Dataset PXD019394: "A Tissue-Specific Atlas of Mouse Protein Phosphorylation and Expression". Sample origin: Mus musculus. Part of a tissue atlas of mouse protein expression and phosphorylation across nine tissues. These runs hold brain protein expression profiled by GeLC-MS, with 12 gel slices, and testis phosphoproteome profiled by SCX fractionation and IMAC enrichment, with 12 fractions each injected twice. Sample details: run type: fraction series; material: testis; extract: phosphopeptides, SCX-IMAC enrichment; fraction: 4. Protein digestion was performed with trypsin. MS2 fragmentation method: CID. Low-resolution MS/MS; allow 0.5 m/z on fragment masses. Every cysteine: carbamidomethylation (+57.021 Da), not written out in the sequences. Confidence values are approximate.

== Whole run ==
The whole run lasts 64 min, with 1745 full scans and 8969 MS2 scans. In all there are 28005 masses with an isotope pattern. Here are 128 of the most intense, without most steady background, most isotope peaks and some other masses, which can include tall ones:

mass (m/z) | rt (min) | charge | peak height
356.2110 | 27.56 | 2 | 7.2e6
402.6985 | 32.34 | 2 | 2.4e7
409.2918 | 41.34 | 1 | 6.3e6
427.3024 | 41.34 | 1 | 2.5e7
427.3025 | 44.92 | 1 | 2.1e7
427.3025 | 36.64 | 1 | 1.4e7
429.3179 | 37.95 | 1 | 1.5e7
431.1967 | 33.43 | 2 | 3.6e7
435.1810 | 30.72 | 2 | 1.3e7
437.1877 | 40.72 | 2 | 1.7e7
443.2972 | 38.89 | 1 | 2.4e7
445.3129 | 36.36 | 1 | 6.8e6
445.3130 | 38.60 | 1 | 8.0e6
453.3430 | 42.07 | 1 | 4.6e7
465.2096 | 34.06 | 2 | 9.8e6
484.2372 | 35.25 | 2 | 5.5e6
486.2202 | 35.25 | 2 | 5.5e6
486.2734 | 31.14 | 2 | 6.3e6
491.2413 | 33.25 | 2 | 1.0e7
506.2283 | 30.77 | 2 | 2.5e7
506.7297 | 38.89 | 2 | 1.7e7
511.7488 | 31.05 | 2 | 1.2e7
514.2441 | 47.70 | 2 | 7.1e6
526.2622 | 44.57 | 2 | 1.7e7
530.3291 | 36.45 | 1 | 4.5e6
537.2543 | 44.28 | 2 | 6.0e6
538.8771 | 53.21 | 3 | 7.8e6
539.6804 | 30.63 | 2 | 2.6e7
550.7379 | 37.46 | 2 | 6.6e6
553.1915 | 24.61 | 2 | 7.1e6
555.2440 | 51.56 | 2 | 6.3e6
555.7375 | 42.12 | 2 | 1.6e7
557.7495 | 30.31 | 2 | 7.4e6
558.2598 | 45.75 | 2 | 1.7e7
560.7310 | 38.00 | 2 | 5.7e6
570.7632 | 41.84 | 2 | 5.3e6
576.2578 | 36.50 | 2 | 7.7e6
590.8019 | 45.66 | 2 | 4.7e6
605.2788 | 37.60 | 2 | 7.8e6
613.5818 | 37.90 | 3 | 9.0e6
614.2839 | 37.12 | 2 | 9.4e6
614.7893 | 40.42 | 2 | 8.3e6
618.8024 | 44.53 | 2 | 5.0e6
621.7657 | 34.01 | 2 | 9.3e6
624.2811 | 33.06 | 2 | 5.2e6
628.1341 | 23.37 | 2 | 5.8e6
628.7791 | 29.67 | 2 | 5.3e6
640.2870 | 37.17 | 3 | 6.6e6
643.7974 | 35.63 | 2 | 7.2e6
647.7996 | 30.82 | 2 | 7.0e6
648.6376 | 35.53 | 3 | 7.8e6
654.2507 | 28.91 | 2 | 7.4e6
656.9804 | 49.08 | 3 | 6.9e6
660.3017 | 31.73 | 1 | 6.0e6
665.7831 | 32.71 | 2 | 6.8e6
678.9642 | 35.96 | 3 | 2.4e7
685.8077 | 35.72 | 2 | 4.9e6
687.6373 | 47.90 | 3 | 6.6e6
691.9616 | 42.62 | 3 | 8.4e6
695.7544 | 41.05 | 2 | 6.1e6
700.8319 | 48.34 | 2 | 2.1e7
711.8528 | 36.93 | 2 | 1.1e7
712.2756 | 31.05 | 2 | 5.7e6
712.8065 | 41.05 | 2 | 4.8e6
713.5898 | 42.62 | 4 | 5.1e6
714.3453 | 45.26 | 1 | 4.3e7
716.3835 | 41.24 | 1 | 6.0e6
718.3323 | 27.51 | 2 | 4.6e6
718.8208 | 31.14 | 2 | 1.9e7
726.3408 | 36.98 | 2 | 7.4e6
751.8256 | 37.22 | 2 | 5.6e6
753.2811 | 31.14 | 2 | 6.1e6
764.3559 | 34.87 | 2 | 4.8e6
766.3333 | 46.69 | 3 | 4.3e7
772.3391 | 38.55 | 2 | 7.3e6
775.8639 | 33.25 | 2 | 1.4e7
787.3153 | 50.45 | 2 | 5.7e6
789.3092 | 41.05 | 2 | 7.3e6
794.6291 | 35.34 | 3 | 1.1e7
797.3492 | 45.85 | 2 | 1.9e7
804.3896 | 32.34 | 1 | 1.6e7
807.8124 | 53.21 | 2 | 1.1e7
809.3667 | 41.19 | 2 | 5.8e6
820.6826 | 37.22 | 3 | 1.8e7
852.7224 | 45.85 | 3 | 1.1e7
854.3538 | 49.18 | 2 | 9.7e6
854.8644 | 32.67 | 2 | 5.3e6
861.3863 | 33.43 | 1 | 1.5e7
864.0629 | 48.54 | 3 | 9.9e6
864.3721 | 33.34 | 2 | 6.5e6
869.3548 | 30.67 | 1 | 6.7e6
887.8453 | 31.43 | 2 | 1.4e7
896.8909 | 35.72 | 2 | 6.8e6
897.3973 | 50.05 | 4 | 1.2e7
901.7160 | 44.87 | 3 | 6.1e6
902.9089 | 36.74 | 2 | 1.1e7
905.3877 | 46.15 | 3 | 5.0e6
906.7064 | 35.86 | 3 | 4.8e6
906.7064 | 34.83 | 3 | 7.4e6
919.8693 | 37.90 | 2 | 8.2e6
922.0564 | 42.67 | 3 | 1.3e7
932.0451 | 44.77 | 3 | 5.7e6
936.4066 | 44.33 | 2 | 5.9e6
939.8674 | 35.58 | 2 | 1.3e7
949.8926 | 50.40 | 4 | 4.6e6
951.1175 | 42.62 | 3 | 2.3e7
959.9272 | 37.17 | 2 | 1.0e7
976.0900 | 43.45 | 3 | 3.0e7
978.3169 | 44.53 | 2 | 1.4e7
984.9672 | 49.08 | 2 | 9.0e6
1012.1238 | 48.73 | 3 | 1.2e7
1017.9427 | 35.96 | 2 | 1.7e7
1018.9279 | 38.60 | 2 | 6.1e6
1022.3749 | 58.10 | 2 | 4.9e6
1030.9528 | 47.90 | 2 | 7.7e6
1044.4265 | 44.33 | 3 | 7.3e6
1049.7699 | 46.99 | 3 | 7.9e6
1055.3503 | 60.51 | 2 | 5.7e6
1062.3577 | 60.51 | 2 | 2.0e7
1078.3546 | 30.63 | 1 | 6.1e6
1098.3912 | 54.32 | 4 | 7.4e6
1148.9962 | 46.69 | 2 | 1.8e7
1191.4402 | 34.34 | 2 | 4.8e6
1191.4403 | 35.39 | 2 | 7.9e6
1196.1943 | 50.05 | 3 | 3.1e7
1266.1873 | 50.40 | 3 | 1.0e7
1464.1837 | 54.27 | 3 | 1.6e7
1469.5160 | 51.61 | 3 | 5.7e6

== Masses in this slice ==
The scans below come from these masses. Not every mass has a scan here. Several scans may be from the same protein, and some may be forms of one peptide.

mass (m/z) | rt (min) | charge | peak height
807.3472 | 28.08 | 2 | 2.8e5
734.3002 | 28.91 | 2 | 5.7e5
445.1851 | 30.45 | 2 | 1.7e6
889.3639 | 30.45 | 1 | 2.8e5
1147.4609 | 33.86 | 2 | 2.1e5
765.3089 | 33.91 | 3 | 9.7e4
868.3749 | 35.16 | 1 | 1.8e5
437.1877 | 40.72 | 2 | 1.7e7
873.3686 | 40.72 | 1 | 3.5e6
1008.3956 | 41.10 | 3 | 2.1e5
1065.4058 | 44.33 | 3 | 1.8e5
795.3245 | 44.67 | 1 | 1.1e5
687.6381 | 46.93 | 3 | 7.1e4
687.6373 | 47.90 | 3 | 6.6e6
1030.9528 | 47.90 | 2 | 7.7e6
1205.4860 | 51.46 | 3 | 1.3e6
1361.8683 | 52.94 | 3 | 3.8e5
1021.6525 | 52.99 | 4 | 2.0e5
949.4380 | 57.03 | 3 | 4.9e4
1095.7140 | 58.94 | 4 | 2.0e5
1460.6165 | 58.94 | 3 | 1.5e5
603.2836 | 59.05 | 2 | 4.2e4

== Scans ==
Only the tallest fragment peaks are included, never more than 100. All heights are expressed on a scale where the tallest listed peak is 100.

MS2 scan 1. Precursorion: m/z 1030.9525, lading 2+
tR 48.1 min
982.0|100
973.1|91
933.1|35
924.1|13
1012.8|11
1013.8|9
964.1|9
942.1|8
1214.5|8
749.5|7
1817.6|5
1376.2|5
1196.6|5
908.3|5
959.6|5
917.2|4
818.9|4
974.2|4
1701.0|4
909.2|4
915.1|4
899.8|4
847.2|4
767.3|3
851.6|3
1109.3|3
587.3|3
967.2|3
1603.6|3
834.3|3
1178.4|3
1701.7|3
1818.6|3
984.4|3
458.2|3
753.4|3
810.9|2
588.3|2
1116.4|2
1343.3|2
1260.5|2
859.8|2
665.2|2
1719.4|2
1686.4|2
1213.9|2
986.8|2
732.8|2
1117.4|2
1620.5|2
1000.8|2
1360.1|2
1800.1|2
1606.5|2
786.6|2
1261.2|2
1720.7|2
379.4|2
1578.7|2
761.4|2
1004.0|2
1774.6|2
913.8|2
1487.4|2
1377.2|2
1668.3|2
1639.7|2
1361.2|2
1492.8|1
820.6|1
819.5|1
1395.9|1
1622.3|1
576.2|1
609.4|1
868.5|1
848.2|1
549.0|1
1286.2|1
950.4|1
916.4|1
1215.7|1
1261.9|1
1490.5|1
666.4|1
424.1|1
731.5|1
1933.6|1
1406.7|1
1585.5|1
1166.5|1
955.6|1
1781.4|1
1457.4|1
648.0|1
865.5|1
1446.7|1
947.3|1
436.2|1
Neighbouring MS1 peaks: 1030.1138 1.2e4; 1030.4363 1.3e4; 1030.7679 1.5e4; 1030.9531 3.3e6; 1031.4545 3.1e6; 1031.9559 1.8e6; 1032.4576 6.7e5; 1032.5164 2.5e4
Fragment ions: 458.2: y4, 587.3: y5 +E, 1214.5: y10, 859.8: y14^2, 847.2: b7, 1603.6: b13, 1817.6: b15 +TL, 1116.4: y10-H3PO4, 1196.6: y10-H2O, 1620.5: y14-H3PO4, 1701.7: y14-NH3, 749.5: b7-H3PO4, 1343.3: b11-H2O, 753.4: b13-H3PO4^2, 1606.5: b14-H3PO4, 1686.4: b14-H2O, 982.0: p-H3PO4^2, 848.2: b7 isotope, 1215.7: y10 isotope, 1818.6: b15 isotope
Putative peptide: LDNVSHT[Phospho]PS[Phospho]SYIETLPK (prob. 80%); else LDNVSHT[Phospho]PSS[Phospho]YIETLPK (prob. 15%)

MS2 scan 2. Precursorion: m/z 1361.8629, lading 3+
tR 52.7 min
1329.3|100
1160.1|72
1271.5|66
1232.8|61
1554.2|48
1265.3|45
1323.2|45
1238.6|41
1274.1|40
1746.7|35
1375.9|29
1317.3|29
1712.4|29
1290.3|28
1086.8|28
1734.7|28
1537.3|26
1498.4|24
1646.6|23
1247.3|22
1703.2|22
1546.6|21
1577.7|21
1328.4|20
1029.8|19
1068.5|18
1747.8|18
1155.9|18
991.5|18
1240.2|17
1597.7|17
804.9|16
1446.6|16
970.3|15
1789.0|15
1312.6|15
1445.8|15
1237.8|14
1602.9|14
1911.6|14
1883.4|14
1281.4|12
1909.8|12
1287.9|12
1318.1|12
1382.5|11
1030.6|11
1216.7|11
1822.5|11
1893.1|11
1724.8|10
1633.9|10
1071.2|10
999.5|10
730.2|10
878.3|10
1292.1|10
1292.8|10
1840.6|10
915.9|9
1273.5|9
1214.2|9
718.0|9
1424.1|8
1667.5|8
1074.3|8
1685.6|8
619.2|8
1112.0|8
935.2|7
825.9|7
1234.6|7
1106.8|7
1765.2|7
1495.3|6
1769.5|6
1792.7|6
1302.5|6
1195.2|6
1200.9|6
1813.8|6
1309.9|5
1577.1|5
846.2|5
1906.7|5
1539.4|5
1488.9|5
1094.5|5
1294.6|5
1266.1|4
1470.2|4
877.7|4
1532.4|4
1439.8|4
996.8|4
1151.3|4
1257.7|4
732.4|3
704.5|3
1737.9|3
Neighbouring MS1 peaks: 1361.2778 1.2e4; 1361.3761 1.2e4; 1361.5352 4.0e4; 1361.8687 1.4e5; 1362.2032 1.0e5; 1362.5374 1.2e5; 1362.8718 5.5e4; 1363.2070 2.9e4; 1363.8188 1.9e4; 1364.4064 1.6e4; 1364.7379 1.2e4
Fragment ions: 991.5: y8, 1237.8: y10 +MD, 1577.7: y13 +PQD, 1029.8: y17^2, 1086.8: y18^2 +L, 1160.1: y19^2 +F, 1216.7: y20^2 +L, 1274.1: y21^2 +N[Deamidated], 1446.6: y24^2 +DDD, 1906.7: y32^2, 1271.5: y32^3, 1537.3: b14, 1302.5: b23^2, 1424.1: b25^2 +QD, 1265.3: y21-H2O^2, 1813.8: y30-H2O^2, 1094.5: b11-H3PO4, 1667.5: b16-H3PO4, 878.3: y7 or b9-H3PO4, 1329.3: p-H3PO4^3
Putative peptide: AAEPAS[Phospho]S[Phospho]SDTDDDDN[Deamidated]LFLTQHDPQDMDLCSQLENK (prob. 25%); else AAEPAS[Phospho]S[Phospho]SDTDDDDNLFLTQHDPQDMDLCSQLENK with an M+1 precursor (prob. 25%); else AAEPAS[Phospho]SS[Phospho]DTDDDDNLFLTQHDPQDMDLCSQLENK with an M+1 precursor (prob. 15%); else AAEPASS[Phospho]S[Phospho]DTDDDDNLFLTQHDPQDMDLCSQLENK with an M+1 precursor (prob. 10%)

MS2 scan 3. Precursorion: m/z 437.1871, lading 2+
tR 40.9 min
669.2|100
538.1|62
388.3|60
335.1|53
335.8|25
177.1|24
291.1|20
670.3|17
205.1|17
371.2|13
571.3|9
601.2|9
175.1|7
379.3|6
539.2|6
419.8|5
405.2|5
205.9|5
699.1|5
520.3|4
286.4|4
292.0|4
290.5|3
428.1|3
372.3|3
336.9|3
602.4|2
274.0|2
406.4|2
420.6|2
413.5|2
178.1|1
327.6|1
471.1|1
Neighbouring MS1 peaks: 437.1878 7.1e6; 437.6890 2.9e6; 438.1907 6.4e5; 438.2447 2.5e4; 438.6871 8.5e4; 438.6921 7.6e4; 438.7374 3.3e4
Fragment ions: 175.1: y1 +R, 371.2: y3 +PV, 538.1: y4 +S[Phospho], 669.2: y5 +M, 335.1: y5^2, 205.1: b2 +GF, 699.1: b6, 571.3: y5-H3PO4, 405.2: b4-H3PO4, 601.2: b6-H3PO4, 177.1: a2, 388.3: p-H3PO4^2, 428.1: p-H2O^2, 372.3: y3 isotope, 539.2: y4 isotope, 602.4: b6-H3PO4 isotope, 670.3: y5 isotope
Putative peptide: GFMS[Phospho]PVR (prob. 99%)

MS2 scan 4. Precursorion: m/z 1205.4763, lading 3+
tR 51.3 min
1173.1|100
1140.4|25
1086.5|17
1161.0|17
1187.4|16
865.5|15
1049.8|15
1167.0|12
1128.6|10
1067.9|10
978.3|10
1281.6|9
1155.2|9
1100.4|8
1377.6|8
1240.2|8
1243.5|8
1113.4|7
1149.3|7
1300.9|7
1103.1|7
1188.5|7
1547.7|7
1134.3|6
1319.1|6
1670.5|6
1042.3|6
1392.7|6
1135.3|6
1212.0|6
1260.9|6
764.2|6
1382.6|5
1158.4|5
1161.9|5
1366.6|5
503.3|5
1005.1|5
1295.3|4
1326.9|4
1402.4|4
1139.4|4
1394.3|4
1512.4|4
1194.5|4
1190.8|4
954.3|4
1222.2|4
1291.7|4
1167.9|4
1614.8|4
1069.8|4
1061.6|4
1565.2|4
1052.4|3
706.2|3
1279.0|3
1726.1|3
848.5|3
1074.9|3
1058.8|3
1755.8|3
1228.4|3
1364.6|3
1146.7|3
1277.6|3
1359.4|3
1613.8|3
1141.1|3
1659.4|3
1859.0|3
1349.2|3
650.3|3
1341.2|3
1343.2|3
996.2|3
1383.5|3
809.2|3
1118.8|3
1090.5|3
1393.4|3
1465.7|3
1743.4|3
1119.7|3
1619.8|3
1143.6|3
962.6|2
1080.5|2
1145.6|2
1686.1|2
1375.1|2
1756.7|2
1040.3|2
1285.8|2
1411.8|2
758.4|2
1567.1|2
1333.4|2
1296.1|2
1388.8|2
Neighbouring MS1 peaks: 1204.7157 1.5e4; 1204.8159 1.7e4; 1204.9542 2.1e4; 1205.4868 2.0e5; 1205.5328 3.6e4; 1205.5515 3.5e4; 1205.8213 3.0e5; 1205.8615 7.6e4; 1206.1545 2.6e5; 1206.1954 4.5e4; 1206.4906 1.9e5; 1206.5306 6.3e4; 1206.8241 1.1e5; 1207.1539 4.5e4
Fragment ions: 650.3: y5, 764.2: y6 +N, 865.5: y7 +T, 978.3: y8 +I, 1194.5: y10 +TD, 1281.6: y11 +S, 1755.8: y15, 1052.4: b18^2, 1167.0: b20^2 +ET, 1364.6: y12-H2O, 1067.9: b19-H3PO4^2, 1173.1: p-H3PO4^3, 1756.7: y15 isotope
Putative peptide: EQTGQMADHLEGLS[Phospho]S[Phospho]DDEETSTDITNFNLEK (prob. 30%); else EQT[Phospho]GQMADHLEGLS[Phospho]SDDEETSTDITNFNLEK (prob. 30%); else EQT[Phospho]GQMADHLEGLSS[Phospho]DDEETSTDITNFNLEK (prob. 25%)

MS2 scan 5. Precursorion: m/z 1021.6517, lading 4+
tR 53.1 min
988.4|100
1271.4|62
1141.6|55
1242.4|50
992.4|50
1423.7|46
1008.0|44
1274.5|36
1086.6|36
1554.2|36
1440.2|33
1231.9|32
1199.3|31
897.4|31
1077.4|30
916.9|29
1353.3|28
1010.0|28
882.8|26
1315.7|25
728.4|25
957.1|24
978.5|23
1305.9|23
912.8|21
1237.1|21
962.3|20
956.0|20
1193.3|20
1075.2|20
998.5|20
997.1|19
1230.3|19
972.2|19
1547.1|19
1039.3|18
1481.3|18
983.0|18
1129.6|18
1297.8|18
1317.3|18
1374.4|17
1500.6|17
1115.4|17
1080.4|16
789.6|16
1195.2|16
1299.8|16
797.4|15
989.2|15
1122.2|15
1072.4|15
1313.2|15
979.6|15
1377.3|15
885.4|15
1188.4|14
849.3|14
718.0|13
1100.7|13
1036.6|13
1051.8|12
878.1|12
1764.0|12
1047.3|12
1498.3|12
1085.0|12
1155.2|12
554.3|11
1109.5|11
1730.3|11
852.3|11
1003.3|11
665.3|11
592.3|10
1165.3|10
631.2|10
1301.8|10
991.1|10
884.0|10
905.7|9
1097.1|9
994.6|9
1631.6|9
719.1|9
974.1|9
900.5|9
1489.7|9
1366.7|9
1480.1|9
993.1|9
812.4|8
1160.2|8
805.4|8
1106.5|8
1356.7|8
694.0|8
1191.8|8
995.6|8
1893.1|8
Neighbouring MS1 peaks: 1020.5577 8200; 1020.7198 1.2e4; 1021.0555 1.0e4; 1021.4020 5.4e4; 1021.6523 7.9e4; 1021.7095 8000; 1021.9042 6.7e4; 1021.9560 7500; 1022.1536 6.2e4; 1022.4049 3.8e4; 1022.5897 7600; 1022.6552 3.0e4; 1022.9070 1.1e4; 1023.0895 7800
Fragment ions: 631.2: y5, 1106.5: y9, 1086.6: y18^2, 1160.2: y19^2 +F, 1271.4: y32^3, 1423.7: b25^2, 1440.2: b26-H3PO4^2, 1554.2: y26^2 or b28-H3PO4^2
Putative peptide: AAEPAS[Phospho]S[Phospho]SDTDDDDNLFLTQHDPQDMDLCSQLENK with an M+1 precursor (prob. 30%); else AAEPAS[Phospho]SS[Phospho]DTDDDDNLFLTQHDPQDMDLCSQLENK with an M+1 precursor (prob. 25%); else AAEPASS[Phospho]S[Phospho]DTDDDDNLFLTQHDPQDMDLCSQLENK with an M+1 precursor (prob. 25%); else AAEPAS[Phospho]SSDT[Phospho]DDDDNLFLTQHDPQDMDLCSQLENK with an M+1 precursor (prob. 5%)

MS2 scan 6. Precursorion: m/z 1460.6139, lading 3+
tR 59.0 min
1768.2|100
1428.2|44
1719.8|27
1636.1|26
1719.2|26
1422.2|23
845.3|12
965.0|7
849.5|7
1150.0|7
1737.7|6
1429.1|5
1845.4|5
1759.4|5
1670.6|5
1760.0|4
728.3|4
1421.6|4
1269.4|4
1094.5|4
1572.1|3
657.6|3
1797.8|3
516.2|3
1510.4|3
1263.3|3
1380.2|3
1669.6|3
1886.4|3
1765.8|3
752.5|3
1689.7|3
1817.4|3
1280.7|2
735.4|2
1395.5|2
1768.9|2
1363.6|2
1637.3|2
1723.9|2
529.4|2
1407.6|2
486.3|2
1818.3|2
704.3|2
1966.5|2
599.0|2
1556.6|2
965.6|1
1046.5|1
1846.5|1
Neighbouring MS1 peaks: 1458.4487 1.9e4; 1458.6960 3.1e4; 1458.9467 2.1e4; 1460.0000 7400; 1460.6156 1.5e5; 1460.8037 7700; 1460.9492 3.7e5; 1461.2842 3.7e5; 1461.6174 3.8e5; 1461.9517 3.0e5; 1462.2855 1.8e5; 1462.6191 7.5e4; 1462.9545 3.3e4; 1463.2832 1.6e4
Fragment ions: 735.4: y7, 849.5: y8 +N, 1797.8: y16, 965.0: y17^2 +M, 1094.5: y19^2 +EE, 1636.1: y28^2, 1719.8: y29^2 +S[Phospho], 1768.2: y30^2 +P, 845.3: b8, 1380.2: y24-H3PO4^2, 1670.6: y29-H3PO4^2, 1719.2: y30-H3PO4^2, 1768.9: y31-H3PO4^2, 728.3: b7-H2O, 1723.9: b16-H3PO4, 1428.2: p-H3PO4^3
Putative peptide: FIVTLDGVPS[Phospho]PPGYMS[Phospho]DQEEEMCFEGMKPVNQTSASNK (prob. 85%)

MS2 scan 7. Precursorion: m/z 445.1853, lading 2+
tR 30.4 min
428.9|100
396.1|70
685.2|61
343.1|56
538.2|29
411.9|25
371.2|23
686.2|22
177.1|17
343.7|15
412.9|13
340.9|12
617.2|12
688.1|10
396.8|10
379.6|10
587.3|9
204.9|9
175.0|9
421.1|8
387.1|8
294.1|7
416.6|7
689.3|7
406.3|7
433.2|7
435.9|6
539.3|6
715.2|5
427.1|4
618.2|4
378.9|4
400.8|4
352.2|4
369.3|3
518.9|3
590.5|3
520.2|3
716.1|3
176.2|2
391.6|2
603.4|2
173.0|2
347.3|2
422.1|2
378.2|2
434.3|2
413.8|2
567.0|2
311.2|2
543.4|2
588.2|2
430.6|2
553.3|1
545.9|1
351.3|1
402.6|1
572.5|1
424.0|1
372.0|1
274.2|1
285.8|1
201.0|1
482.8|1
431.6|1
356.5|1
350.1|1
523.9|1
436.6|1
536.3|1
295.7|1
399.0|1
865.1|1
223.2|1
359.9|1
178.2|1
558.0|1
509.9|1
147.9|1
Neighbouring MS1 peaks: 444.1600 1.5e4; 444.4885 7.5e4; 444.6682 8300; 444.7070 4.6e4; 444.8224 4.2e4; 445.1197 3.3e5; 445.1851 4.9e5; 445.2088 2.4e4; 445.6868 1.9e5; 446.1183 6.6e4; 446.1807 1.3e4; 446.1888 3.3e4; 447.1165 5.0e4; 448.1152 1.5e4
Against scan 3, the neutral mass is about 16.00 Da heavier. Shared peaks include that scan's b2, y1, y3 and y4. Moved by the same mass, divided by the ion's charge: scan 3's b6 to 715.2, y5 to 685.2, y5^2 to 343.1.
Fragment ions: 175.0: y1 +R, 371.2: y3 +PV, 538.2: y4 +S[Phospho], 685.2: y5 +M[Oxidation], 343.1: y5^2, 416.6: y6^2 +F, 204.9: b2 +GF, 352.2: b3 +M[Oxidation], 715.2: b6 +S[Phospho]PV, 520.2: y4-H2O, 587.3: y5-H3PO4, 294.1: y5-H3PO4^2, 421.1: b4-H3PO4, 617.2: b6-H3PO4, 177.1: a2, 396.1: p-H3PO4^2, 422.1: b4-H3PO4 isotope, 539.3: y4 isotope, 588.2: y5-H3PO4 isotope, 618.2: b6-H3PO4 isotope, 686.2: y5 isotope, 716.1: b6 isotope
Putative peptide: GFM[Oxidation]S[Phospho]PVR (prob. 99%)

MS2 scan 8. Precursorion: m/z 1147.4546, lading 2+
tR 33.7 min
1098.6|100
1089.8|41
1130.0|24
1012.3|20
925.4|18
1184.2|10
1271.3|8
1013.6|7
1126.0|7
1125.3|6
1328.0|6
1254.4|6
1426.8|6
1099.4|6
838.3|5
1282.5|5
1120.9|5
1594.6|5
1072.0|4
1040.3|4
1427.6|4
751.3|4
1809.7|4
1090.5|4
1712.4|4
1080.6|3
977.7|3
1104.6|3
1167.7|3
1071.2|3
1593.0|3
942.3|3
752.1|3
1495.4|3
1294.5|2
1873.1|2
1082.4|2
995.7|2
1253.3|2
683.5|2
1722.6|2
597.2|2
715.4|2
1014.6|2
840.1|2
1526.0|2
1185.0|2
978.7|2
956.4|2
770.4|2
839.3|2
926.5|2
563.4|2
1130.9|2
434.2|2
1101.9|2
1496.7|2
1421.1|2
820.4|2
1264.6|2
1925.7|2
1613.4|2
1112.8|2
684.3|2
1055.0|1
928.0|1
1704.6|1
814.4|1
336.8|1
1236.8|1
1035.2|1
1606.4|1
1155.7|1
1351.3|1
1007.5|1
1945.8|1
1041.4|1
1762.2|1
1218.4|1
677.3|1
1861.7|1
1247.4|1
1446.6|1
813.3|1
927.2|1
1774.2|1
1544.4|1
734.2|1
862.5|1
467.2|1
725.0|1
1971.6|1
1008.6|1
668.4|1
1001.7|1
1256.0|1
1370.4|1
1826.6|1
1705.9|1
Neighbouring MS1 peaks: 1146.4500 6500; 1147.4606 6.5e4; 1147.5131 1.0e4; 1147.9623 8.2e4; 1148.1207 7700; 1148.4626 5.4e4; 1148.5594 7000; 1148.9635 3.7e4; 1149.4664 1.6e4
Fragment ions: 751.3: y6, 838.3: y7 +S, 1426.8: y13, 1722.6: y15 +ES[Phospho], 1809.7: y16 +S, 1040.3: b9, 1282.5: b11 +EL, 1495.4: y14-H3PO4, 770.4: b7-H3PO4, 942.3: b9-H3PO4, 1071.2: b10-H3PO4, 1184.2: b11-H3PO4, 1271.3: b12-H3PO4, 925.4: y8 or b8, 1012.3: y9 or a9, 1098.6: p-H3PO4^2, 839.3: y7 isotope, 1041.4: b9 isotope, 1427.6: y13 isotope
Putative peptide: IQQDSES[Phospho]GDELSSSSTEQMR (prob. 85%); else IQQDS[Phospho]ESGDELSSSSTEQMR (prob. 15%)

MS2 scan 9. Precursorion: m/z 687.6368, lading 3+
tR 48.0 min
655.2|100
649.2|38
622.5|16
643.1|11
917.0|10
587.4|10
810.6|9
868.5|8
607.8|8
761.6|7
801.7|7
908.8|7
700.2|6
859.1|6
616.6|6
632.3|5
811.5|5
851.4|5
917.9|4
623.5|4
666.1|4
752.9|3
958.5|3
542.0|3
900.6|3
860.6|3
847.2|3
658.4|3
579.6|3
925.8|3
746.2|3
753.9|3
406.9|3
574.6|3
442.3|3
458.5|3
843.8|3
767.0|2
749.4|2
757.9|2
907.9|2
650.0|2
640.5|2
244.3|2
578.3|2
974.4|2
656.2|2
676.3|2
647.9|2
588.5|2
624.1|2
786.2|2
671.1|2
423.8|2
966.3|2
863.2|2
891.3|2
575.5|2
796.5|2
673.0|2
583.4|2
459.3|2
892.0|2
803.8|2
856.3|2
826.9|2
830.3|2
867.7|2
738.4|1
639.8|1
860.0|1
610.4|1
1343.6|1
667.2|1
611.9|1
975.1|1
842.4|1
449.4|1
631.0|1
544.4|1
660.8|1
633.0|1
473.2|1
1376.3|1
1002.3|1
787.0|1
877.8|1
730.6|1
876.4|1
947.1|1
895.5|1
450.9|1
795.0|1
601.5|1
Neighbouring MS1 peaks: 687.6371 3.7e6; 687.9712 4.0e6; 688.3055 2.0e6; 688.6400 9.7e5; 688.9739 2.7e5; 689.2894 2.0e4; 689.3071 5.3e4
Fragment ions: 587.4: y5, 700.2: y6 +I, 607.8: y10^2, 767.0: y12^2 +HT[Phospho], 917.0: y15^2 +NVS, 974.4: y16^2 +D, 666.1: b6, 847.2: b7 +T[Phospho], 632.3: b11-H3PO4^2, 908.8: b16-H3PO4^2, 649.2: y11-H3PO4^2 or b6-NH3, 810.6: y13^2 or y14-H3PO4^2, 655.2: p-H3PO4^3, 588.5: y5 isotope, 667.2: b6 isotope
Putative peptide: LDNVSHT[Phospho]PS[Phospho]SYIETLPK (prob. 30%); else LDNVSHT[Phospho]PSS[Phospho]YIETLPK (prob. 20%); else LDNVS[Phospho]HTPS[Phospho]SYIETLPK (prob. 20%); else LDNVS[Phospho]HTPSS[Phospho]YIETLPK (prob. 15%)

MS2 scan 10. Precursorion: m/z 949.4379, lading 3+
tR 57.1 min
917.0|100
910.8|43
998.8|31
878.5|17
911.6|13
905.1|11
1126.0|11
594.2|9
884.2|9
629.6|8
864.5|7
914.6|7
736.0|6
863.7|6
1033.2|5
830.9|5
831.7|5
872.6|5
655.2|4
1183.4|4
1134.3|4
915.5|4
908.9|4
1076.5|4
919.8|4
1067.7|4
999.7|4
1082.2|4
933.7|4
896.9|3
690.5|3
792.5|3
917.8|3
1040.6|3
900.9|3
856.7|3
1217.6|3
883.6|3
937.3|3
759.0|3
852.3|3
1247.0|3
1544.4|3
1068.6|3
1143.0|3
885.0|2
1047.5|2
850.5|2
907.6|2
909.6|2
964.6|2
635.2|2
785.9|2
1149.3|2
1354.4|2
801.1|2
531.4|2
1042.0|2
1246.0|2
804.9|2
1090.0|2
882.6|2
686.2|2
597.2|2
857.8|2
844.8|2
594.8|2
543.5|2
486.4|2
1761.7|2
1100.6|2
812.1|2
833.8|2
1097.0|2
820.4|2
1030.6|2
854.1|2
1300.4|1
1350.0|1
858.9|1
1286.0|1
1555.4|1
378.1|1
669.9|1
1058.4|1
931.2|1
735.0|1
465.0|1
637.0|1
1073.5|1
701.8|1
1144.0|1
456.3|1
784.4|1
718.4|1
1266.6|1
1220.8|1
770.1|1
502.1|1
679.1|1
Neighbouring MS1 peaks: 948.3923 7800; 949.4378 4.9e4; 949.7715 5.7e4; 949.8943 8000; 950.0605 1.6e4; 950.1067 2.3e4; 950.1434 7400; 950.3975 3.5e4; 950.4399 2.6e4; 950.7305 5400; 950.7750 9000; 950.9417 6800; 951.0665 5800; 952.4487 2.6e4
Fragment ions: 594.2: y11^2, 629.6: y12^2 +A, 785.9: y15^2 +TVL, 914.6: y17^2 +EQ, 998.8: y19^2 +PA, 1082.2: y20^2 +S[Phospho], 1126.0: y21^2 +S, 1183.4: y22^2 +D, 896.9: y25^3 +VGS[Phospho], 830.9: b16^2, 1033.2: y20-H3PO4^2, 1076.5: y21-H3PO4^2, 1134.3: y22-H3PO4^2, 1217.6: y23-H3PO4^2, 917.0: p-H3PO4^3
Putative peptide: ASVGS[Phospho]DSS[Phospho]PAEQTVLATLRDSVAAPTR (prob. 85%); else ASVGS[Phospho]DS[Phospho]SPAEQTVLATLRDSVAAPTR (prob. 5%); else AS[Phospho]VGSDSS[Phospho]PAEQTVLATLRDSVAAPTR (prob. 5%)

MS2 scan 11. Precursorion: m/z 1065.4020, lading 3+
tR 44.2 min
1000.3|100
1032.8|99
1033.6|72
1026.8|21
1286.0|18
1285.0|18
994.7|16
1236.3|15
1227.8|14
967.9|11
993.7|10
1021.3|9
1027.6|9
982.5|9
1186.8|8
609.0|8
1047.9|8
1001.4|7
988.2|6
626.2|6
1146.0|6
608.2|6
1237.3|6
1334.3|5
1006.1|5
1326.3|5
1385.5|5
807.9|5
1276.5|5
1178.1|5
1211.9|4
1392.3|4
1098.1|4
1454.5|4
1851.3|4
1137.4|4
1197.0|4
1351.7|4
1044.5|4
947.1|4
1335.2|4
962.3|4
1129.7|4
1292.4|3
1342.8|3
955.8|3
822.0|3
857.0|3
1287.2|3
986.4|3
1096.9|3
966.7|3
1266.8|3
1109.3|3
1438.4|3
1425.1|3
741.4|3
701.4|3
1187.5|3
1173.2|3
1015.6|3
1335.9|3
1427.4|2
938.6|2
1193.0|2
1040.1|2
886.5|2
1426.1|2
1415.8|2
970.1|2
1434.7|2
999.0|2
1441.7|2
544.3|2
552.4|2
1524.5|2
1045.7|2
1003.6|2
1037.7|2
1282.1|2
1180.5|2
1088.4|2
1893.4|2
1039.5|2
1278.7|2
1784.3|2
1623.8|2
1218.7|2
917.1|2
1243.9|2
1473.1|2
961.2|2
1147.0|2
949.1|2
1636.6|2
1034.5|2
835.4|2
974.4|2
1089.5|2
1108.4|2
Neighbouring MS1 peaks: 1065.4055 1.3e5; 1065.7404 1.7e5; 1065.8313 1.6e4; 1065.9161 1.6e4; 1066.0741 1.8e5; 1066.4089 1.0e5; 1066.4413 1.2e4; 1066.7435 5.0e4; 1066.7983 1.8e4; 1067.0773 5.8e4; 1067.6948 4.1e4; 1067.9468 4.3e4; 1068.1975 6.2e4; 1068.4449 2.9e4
Fragment ions: 1146.0: y19^2, 1227.8: y20^2 +Y, 1285.0: y21^2 +D, 1434.7: y24^2 +SLV, 626.2: b6, 741.4: b7 +D, 1524.5: b26^2, 807.9: y15-H3PO4^2, 1096.9: y19-H3PO4^2, 1236.3: y21-H3PO4^2, 1385.5: y24-H3PO4^2, 886.5: b8-H2O, 1392.3: b25-H3PO4^2, 1032.8: p-H3PO4^3
Putative peptide: TPQSLVDYDS[Phospho]S[Phospho]EASEEETTSEHLANS[Phospho]K (prob. 15%); else TPQSLVDYDS[Phospho]S[Phospho]EAS[Phospho]EEETTSEHLANSK (prob. 15%); else TPQSLVDYDS[Phospho]SEASEEETTS[Phospho]EHLANS[Phospho]K (prob. 5%); else TPQSLVDYDSS[Phospho]EASEEETTS[Phospho]EHLANS[Phospho]K (prob. 5%)

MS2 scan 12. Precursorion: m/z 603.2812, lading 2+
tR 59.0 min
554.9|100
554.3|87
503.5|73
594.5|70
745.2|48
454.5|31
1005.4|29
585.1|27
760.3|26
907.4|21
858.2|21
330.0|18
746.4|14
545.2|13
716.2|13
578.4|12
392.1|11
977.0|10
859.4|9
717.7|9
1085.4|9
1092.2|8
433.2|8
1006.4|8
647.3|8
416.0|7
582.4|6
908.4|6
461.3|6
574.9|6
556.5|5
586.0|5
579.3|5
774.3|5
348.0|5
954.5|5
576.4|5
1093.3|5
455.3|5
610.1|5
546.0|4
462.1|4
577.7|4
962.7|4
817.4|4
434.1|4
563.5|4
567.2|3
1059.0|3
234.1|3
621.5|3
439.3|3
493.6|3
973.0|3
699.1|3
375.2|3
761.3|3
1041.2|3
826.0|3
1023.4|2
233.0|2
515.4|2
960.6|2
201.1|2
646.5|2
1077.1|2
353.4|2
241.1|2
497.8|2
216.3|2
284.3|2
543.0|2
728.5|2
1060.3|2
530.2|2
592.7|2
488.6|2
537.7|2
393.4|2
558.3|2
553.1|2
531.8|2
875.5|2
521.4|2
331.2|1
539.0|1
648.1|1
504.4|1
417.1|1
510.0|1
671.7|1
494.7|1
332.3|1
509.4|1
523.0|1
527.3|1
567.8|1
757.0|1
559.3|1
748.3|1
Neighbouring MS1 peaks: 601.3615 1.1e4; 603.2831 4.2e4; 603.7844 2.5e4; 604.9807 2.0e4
Fragment ions: 234.1: y2 +SK, 392.1: y4 +GT, 578.4: y5 +W, 745.2: y6 +S[Phospho], 858.2: y7 +L, 1005.4: y8 +F, 503.5: y8^2, 1092.2: y9 +S, 201.1: b2 +LS, 461.3: b4 +FL, 375.2: y4-NH3, 647.3: y6-H3PO4, 760.3: y7-H3PO4, 907.4: y8-H3PO4, 454.5: y8-H3PO4^2, 330.0: b3-H2O, 530.2: b5-H3PO4, 610.1: b5-H2O, 716.2: b6-H3PO4, 433.2: a4, 554.3: p-H3PO4^2, 594.5: p-H2O^2, 579.3: y5 isotope, 648.1: y6-H3PO4 isotope, 746.4: y6 isotope, 761.3: y7-H3PO4 isotope, 859.4: y7 isotope, 908.4: y8-H3PO4 isotope, 1006.4: y8 isotope, 1093.3: y9 isotope
Putative peptide: LSFLS[Phospho]WGTSK (prob. 99%)

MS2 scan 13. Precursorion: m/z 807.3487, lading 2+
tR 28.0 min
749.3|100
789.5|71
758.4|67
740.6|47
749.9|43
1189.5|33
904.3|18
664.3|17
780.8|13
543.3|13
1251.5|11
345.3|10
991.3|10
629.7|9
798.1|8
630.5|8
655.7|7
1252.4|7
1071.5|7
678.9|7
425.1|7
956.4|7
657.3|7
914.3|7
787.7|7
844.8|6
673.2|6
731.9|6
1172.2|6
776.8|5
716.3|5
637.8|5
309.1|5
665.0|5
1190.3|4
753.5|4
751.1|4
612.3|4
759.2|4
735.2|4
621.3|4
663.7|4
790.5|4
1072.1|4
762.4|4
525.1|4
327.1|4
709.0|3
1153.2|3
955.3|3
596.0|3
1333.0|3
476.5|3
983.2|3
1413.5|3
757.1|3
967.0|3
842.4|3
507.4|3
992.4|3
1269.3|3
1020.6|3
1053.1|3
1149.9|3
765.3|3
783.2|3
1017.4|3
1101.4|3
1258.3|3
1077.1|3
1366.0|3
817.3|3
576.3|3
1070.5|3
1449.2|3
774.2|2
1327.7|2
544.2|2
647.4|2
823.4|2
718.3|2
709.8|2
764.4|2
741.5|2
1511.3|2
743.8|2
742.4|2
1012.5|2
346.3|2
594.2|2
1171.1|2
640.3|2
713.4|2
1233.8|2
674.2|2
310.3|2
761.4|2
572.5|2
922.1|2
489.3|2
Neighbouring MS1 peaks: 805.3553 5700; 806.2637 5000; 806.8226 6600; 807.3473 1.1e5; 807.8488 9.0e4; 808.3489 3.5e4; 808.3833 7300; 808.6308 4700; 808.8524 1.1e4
Fragment ions: 345.3: y3 +PTK, 543.3: y5 +PT, 657.3: y6 +N, 817.3: y7 +C, 904.3: y8 +S, 991.3: y9 +S, 1189.5: y11 +PT, 425.1: b4, 1071.5: b10, 1269.3: b12 +PT, 640.3: y6-NH3, 629.7: y12-H3PO4^2, 327.1: b4-H3PO4, 612.3: b7-H3PO4, 1070.5: b11-H3PO4, 1251.5: b12-H2O, 758.4: p-H3PO4^2, 798.1: p-H2O^2, 544.2: y5 isotope, 992.4: y9 isotope
Putative peptide: LGSS[Phospho]PTSSCNPTPTK (prob. 98%)

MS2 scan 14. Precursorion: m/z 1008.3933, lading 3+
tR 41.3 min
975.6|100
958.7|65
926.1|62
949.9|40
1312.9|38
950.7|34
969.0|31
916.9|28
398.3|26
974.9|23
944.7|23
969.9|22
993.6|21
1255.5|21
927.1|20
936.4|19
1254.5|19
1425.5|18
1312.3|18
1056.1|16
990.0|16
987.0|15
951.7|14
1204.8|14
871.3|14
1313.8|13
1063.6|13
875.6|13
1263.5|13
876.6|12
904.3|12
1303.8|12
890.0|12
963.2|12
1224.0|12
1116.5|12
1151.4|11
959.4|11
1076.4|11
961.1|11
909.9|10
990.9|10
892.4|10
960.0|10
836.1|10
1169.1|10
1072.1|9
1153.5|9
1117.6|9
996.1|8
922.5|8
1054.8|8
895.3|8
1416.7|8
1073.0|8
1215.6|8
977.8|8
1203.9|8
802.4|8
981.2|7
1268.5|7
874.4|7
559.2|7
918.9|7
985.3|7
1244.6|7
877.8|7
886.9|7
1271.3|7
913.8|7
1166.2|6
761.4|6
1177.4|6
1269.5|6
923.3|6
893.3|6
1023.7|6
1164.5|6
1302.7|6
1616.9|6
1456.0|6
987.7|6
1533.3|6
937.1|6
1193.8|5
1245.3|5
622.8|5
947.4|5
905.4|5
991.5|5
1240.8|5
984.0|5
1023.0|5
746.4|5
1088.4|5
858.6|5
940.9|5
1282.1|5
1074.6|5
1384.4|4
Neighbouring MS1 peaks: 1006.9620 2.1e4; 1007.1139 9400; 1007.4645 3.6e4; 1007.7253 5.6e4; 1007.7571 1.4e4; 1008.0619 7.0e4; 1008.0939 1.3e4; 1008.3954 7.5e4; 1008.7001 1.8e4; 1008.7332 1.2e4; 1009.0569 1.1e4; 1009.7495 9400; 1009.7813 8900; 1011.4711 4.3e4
Fragment ions: 398.3: y4, 871.3: y8, 1116.5: y11 +SAS, 1302.7: y13 +GE, 926.1: y18^2, 1072.1: y20^2 +EY, 1076.4: b19^2, 1169.1: b20^2 +W, 1312.9: b23^2 +SAE, 1023.0: y20-H3PO4^2, 904.3: b16-H3PO4^2, 1263.5: b23-H3PO4^2, 958.7: y9 or y19-H3PO4^2, 1153.5: y21^2 or b9-H2O, 1117.6: y11 isotope
Putative peptide: ASS[Phospho]CETYEYPARGS[Phospho]GESASWSAEPPGK with an M+2 precursor (prob. 45%); else AS[Phospho]SCETYEYPARGS[Phospho]GESASWSAEPPGK with an M+2 precursor (prob. 40%)

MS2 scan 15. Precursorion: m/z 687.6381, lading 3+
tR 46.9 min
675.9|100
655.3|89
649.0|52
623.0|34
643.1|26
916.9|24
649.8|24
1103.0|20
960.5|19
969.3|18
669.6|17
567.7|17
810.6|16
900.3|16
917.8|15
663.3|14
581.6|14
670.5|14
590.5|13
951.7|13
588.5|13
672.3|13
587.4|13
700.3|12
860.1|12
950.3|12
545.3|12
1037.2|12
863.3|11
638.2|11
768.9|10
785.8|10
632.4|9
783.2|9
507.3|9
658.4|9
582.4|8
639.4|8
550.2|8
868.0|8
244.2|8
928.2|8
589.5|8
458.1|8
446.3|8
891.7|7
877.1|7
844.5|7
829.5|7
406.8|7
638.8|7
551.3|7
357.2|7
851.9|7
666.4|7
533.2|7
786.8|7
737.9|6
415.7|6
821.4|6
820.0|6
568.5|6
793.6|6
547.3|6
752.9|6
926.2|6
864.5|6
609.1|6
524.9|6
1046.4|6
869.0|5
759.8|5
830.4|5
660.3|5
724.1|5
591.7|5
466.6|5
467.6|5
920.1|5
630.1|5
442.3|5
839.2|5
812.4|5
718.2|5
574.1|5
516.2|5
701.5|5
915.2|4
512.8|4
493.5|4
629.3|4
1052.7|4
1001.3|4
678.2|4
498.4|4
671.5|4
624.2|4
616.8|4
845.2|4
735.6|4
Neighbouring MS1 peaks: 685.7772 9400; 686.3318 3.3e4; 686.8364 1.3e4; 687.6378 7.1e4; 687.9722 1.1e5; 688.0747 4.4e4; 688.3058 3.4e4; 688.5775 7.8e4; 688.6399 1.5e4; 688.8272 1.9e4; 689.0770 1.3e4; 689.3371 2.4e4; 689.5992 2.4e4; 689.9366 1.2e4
Fragment ions: 244.2: y2 +PK, 357.2: y3 +L, 587.4: y5 +ET, 700.3: y6 +I, 863.3: y7 +Y, 658.4: y11^2, 810.6: y13^2 +S[Phospho]H, 860.1: y14^2 +V, 916.9: y15^2 +N, 442.3: b4, 609.1: b5 +S[Phospho], 868.0: y15-H3PO4^2, 507.3: b9-H3PO4^2, 632.4: b11-H3PO4^2, 672.3: b11-H2O^2, 900.3: b15-H2O^2, 567.7: y10^2 or y14-H2O^3, 655.3: p-H3PO4^3, 701.5: y6 isotope, 864.5: y7 isotope
Putative peptide: LDNVS[Phospho]HT[Phospho]PSSYIETLPK (prob. 65%); else LDNVSHT[Phospho]PS[Phospho]SYIETLPK (prob. 15%); else LDNVSHT[Phospho]PSS[Phospho]YIETLPK (prob. 10%)

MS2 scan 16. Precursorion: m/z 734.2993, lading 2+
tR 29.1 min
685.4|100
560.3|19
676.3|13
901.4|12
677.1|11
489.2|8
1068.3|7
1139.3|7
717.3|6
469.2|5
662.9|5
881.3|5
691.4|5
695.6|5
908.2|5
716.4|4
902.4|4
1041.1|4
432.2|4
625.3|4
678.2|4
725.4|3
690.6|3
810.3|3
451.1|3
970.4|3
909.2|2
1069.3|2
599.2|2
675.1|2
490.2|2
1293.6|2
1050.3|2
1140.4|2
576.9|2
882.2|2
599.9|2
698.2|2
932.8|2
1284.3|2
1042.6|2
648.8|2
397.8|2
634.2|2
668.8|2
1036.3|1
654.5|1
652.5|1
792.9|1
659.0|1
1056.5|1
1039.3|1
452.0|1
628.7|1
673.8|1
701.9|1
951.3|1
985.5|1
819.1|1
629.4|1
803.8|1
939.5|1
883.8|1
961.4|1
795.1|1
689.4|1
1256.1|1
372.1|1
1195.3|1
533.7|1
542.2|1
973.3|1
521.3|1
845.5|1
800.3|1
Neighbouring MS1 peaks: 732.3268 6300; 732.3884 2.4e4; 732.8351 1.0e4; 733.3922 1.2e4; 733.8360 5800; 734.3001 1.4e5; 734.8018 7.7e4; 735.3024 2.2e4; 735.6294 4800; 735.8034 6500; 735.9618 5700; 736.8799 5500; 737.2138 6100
Fragment ions: 432.2: y3 +PCR, 489.2: y4 +G, 560.3: y5 +A, 901.4: y8 +PED, 451.1: y8^2, 1068.3: y9 +S[Phospho], 1139.3: y10 +A, 908.2: b8, 1293.6: b12, 970.4: y9-H3PO4, 1050.3: y9-H2O, 469.2: b5-H3PO4, 810.3: b8-H3PO4, 881.3: b9-H3PO4, 685.4: p-H3PO4^2, 725.4: p-H2O^2, 490.2: y4 isotope, 882.2: b9-H3PO4 isotope, 902.4: y8 isotope, 909.2: b8 isotope, 1069.3: y9 isotope, 1140.4: y10 isotope
Putative peptide: LSQAS[Phospho]PEDAGPCR (prob. 99%)

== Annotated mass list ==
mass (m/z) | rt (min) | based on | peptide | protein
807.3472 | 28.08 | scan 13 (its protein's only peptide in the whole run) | LGSS[Phospho]PTSSCNPTPTK | Specc1 (rests on one peptide)
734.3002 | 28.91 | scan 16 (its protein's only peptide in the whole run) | LSQAS[Phospho]PEDAGPCR | Hipk4 (rests on one peptide)
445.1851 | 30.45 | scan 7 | GFM[Oxidation]S[Phospho]PVR | Shcbp1l
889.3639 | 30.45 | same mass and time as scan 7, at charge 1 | GFM[Oxidation]S[Phospho]PVR | Shcbp1l
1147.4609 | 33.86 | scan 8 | IQQDSES[Phospho]GDELSSSSTEQMR (site uncertain) | Arhgap12
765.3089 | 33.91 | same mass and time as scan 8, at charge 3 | IQQDSES[Phospho]GDELSSSSTEQMR (site uncertain) | Arhgap12
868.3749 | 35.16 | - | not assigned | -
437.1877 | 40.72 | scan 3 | GFMS[Phospho]PVR | Shcbp1l
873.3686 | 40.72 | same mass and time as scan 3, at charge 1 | GFMS[Phospho]PVR | Shcbp1l
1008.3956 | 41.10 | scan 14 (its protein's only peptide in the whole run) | ASS[Phospho]CETYEYPARGS[Phospho]GESASWSAEPPGK with an M+2 precursor (site uncertain) | Gab2 (rests on one peptide)
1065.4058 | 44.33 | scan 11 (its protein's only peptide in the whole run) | TPQSLVDYDS[Phospho]S[Phospho]EASEEETTSEHLANS[Phospho]K (only a guess) | Lins1, if the peptide is right (rests on one peptide)
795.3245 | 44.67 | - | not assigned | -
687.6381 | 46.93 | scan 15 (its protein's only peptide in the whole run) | LDNVS[Phospho]HT[Phospho]PSSYIETLPK (site uncertain) | Nap1l4 (rests on one peptide)
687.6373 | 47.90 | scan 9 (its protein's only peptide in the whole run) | LDNVSHT[Phospho]PS[Phospho]SYIETLPK (site uncertain) | Nap1l4 (rests on one peptide)
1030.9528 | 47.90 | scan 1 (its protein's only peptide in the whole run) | LDNVSHT[Phospho]PS[Phospho]SYIETLPK (site uncertain) | Nap1l4 (rests on one peptide)
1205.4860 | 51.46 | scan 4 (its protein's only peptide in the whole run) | EQTGQMADHLEGLS[Phospho]S[Phospho]DDEETSTDITNFNLEK (site uncertain) | Paxbp1 (rests on one peptide)
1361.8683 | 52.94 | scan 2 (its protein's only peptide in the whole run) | AAEPAS[Phospho]S[Phospho]SDTDDDDN[Deamidated]LFLTQHDPQDMDLCSQLENK (only a guess) | Setx, if the peptide is right (rests on one peptide)
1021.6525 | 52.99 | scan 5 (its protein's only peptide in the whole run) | AAEPAS[Phospho]S[Phospho]SDTDDDDNLFLTQHDPQDMDLCSQLENK with an M+1 precursor (site uncertain) | Setx (rests on one peptide)
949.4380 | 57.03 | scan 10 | ASVGS[Phospho]DSS[Phospho]PAEQTVLATLRDSVAAPTR (site uncertain) | Shcbp1l
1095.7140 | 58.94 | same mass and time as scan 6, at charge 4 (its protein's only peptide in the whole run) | FIVTLDGVPS[Phospho]PPGYMS[Phospho]DQEEEMCFEGMKPVNQTSASNK | Zc3h14 (rests on one peptide)
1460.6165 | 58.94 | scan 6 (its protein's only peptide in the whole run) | FIVTLDGVPS[Phospho]PPGYMS[Phospho]DQEEEMCFEGMKPVNQTSASNK | Zc3h14 (rests on one peptide)
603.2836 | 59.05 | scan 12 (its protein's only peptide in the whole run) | LSFLS[Phospho]WGTSK | Rhpn2 (rests on one peptide)

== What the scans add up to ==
- Scans 3, 7 and 10: 2 peptides of Testicular spindle-associated protein SHCBP1L (Shcbp1l, Q3TTP0). These scans cover residues 12-45 of its 639 residues.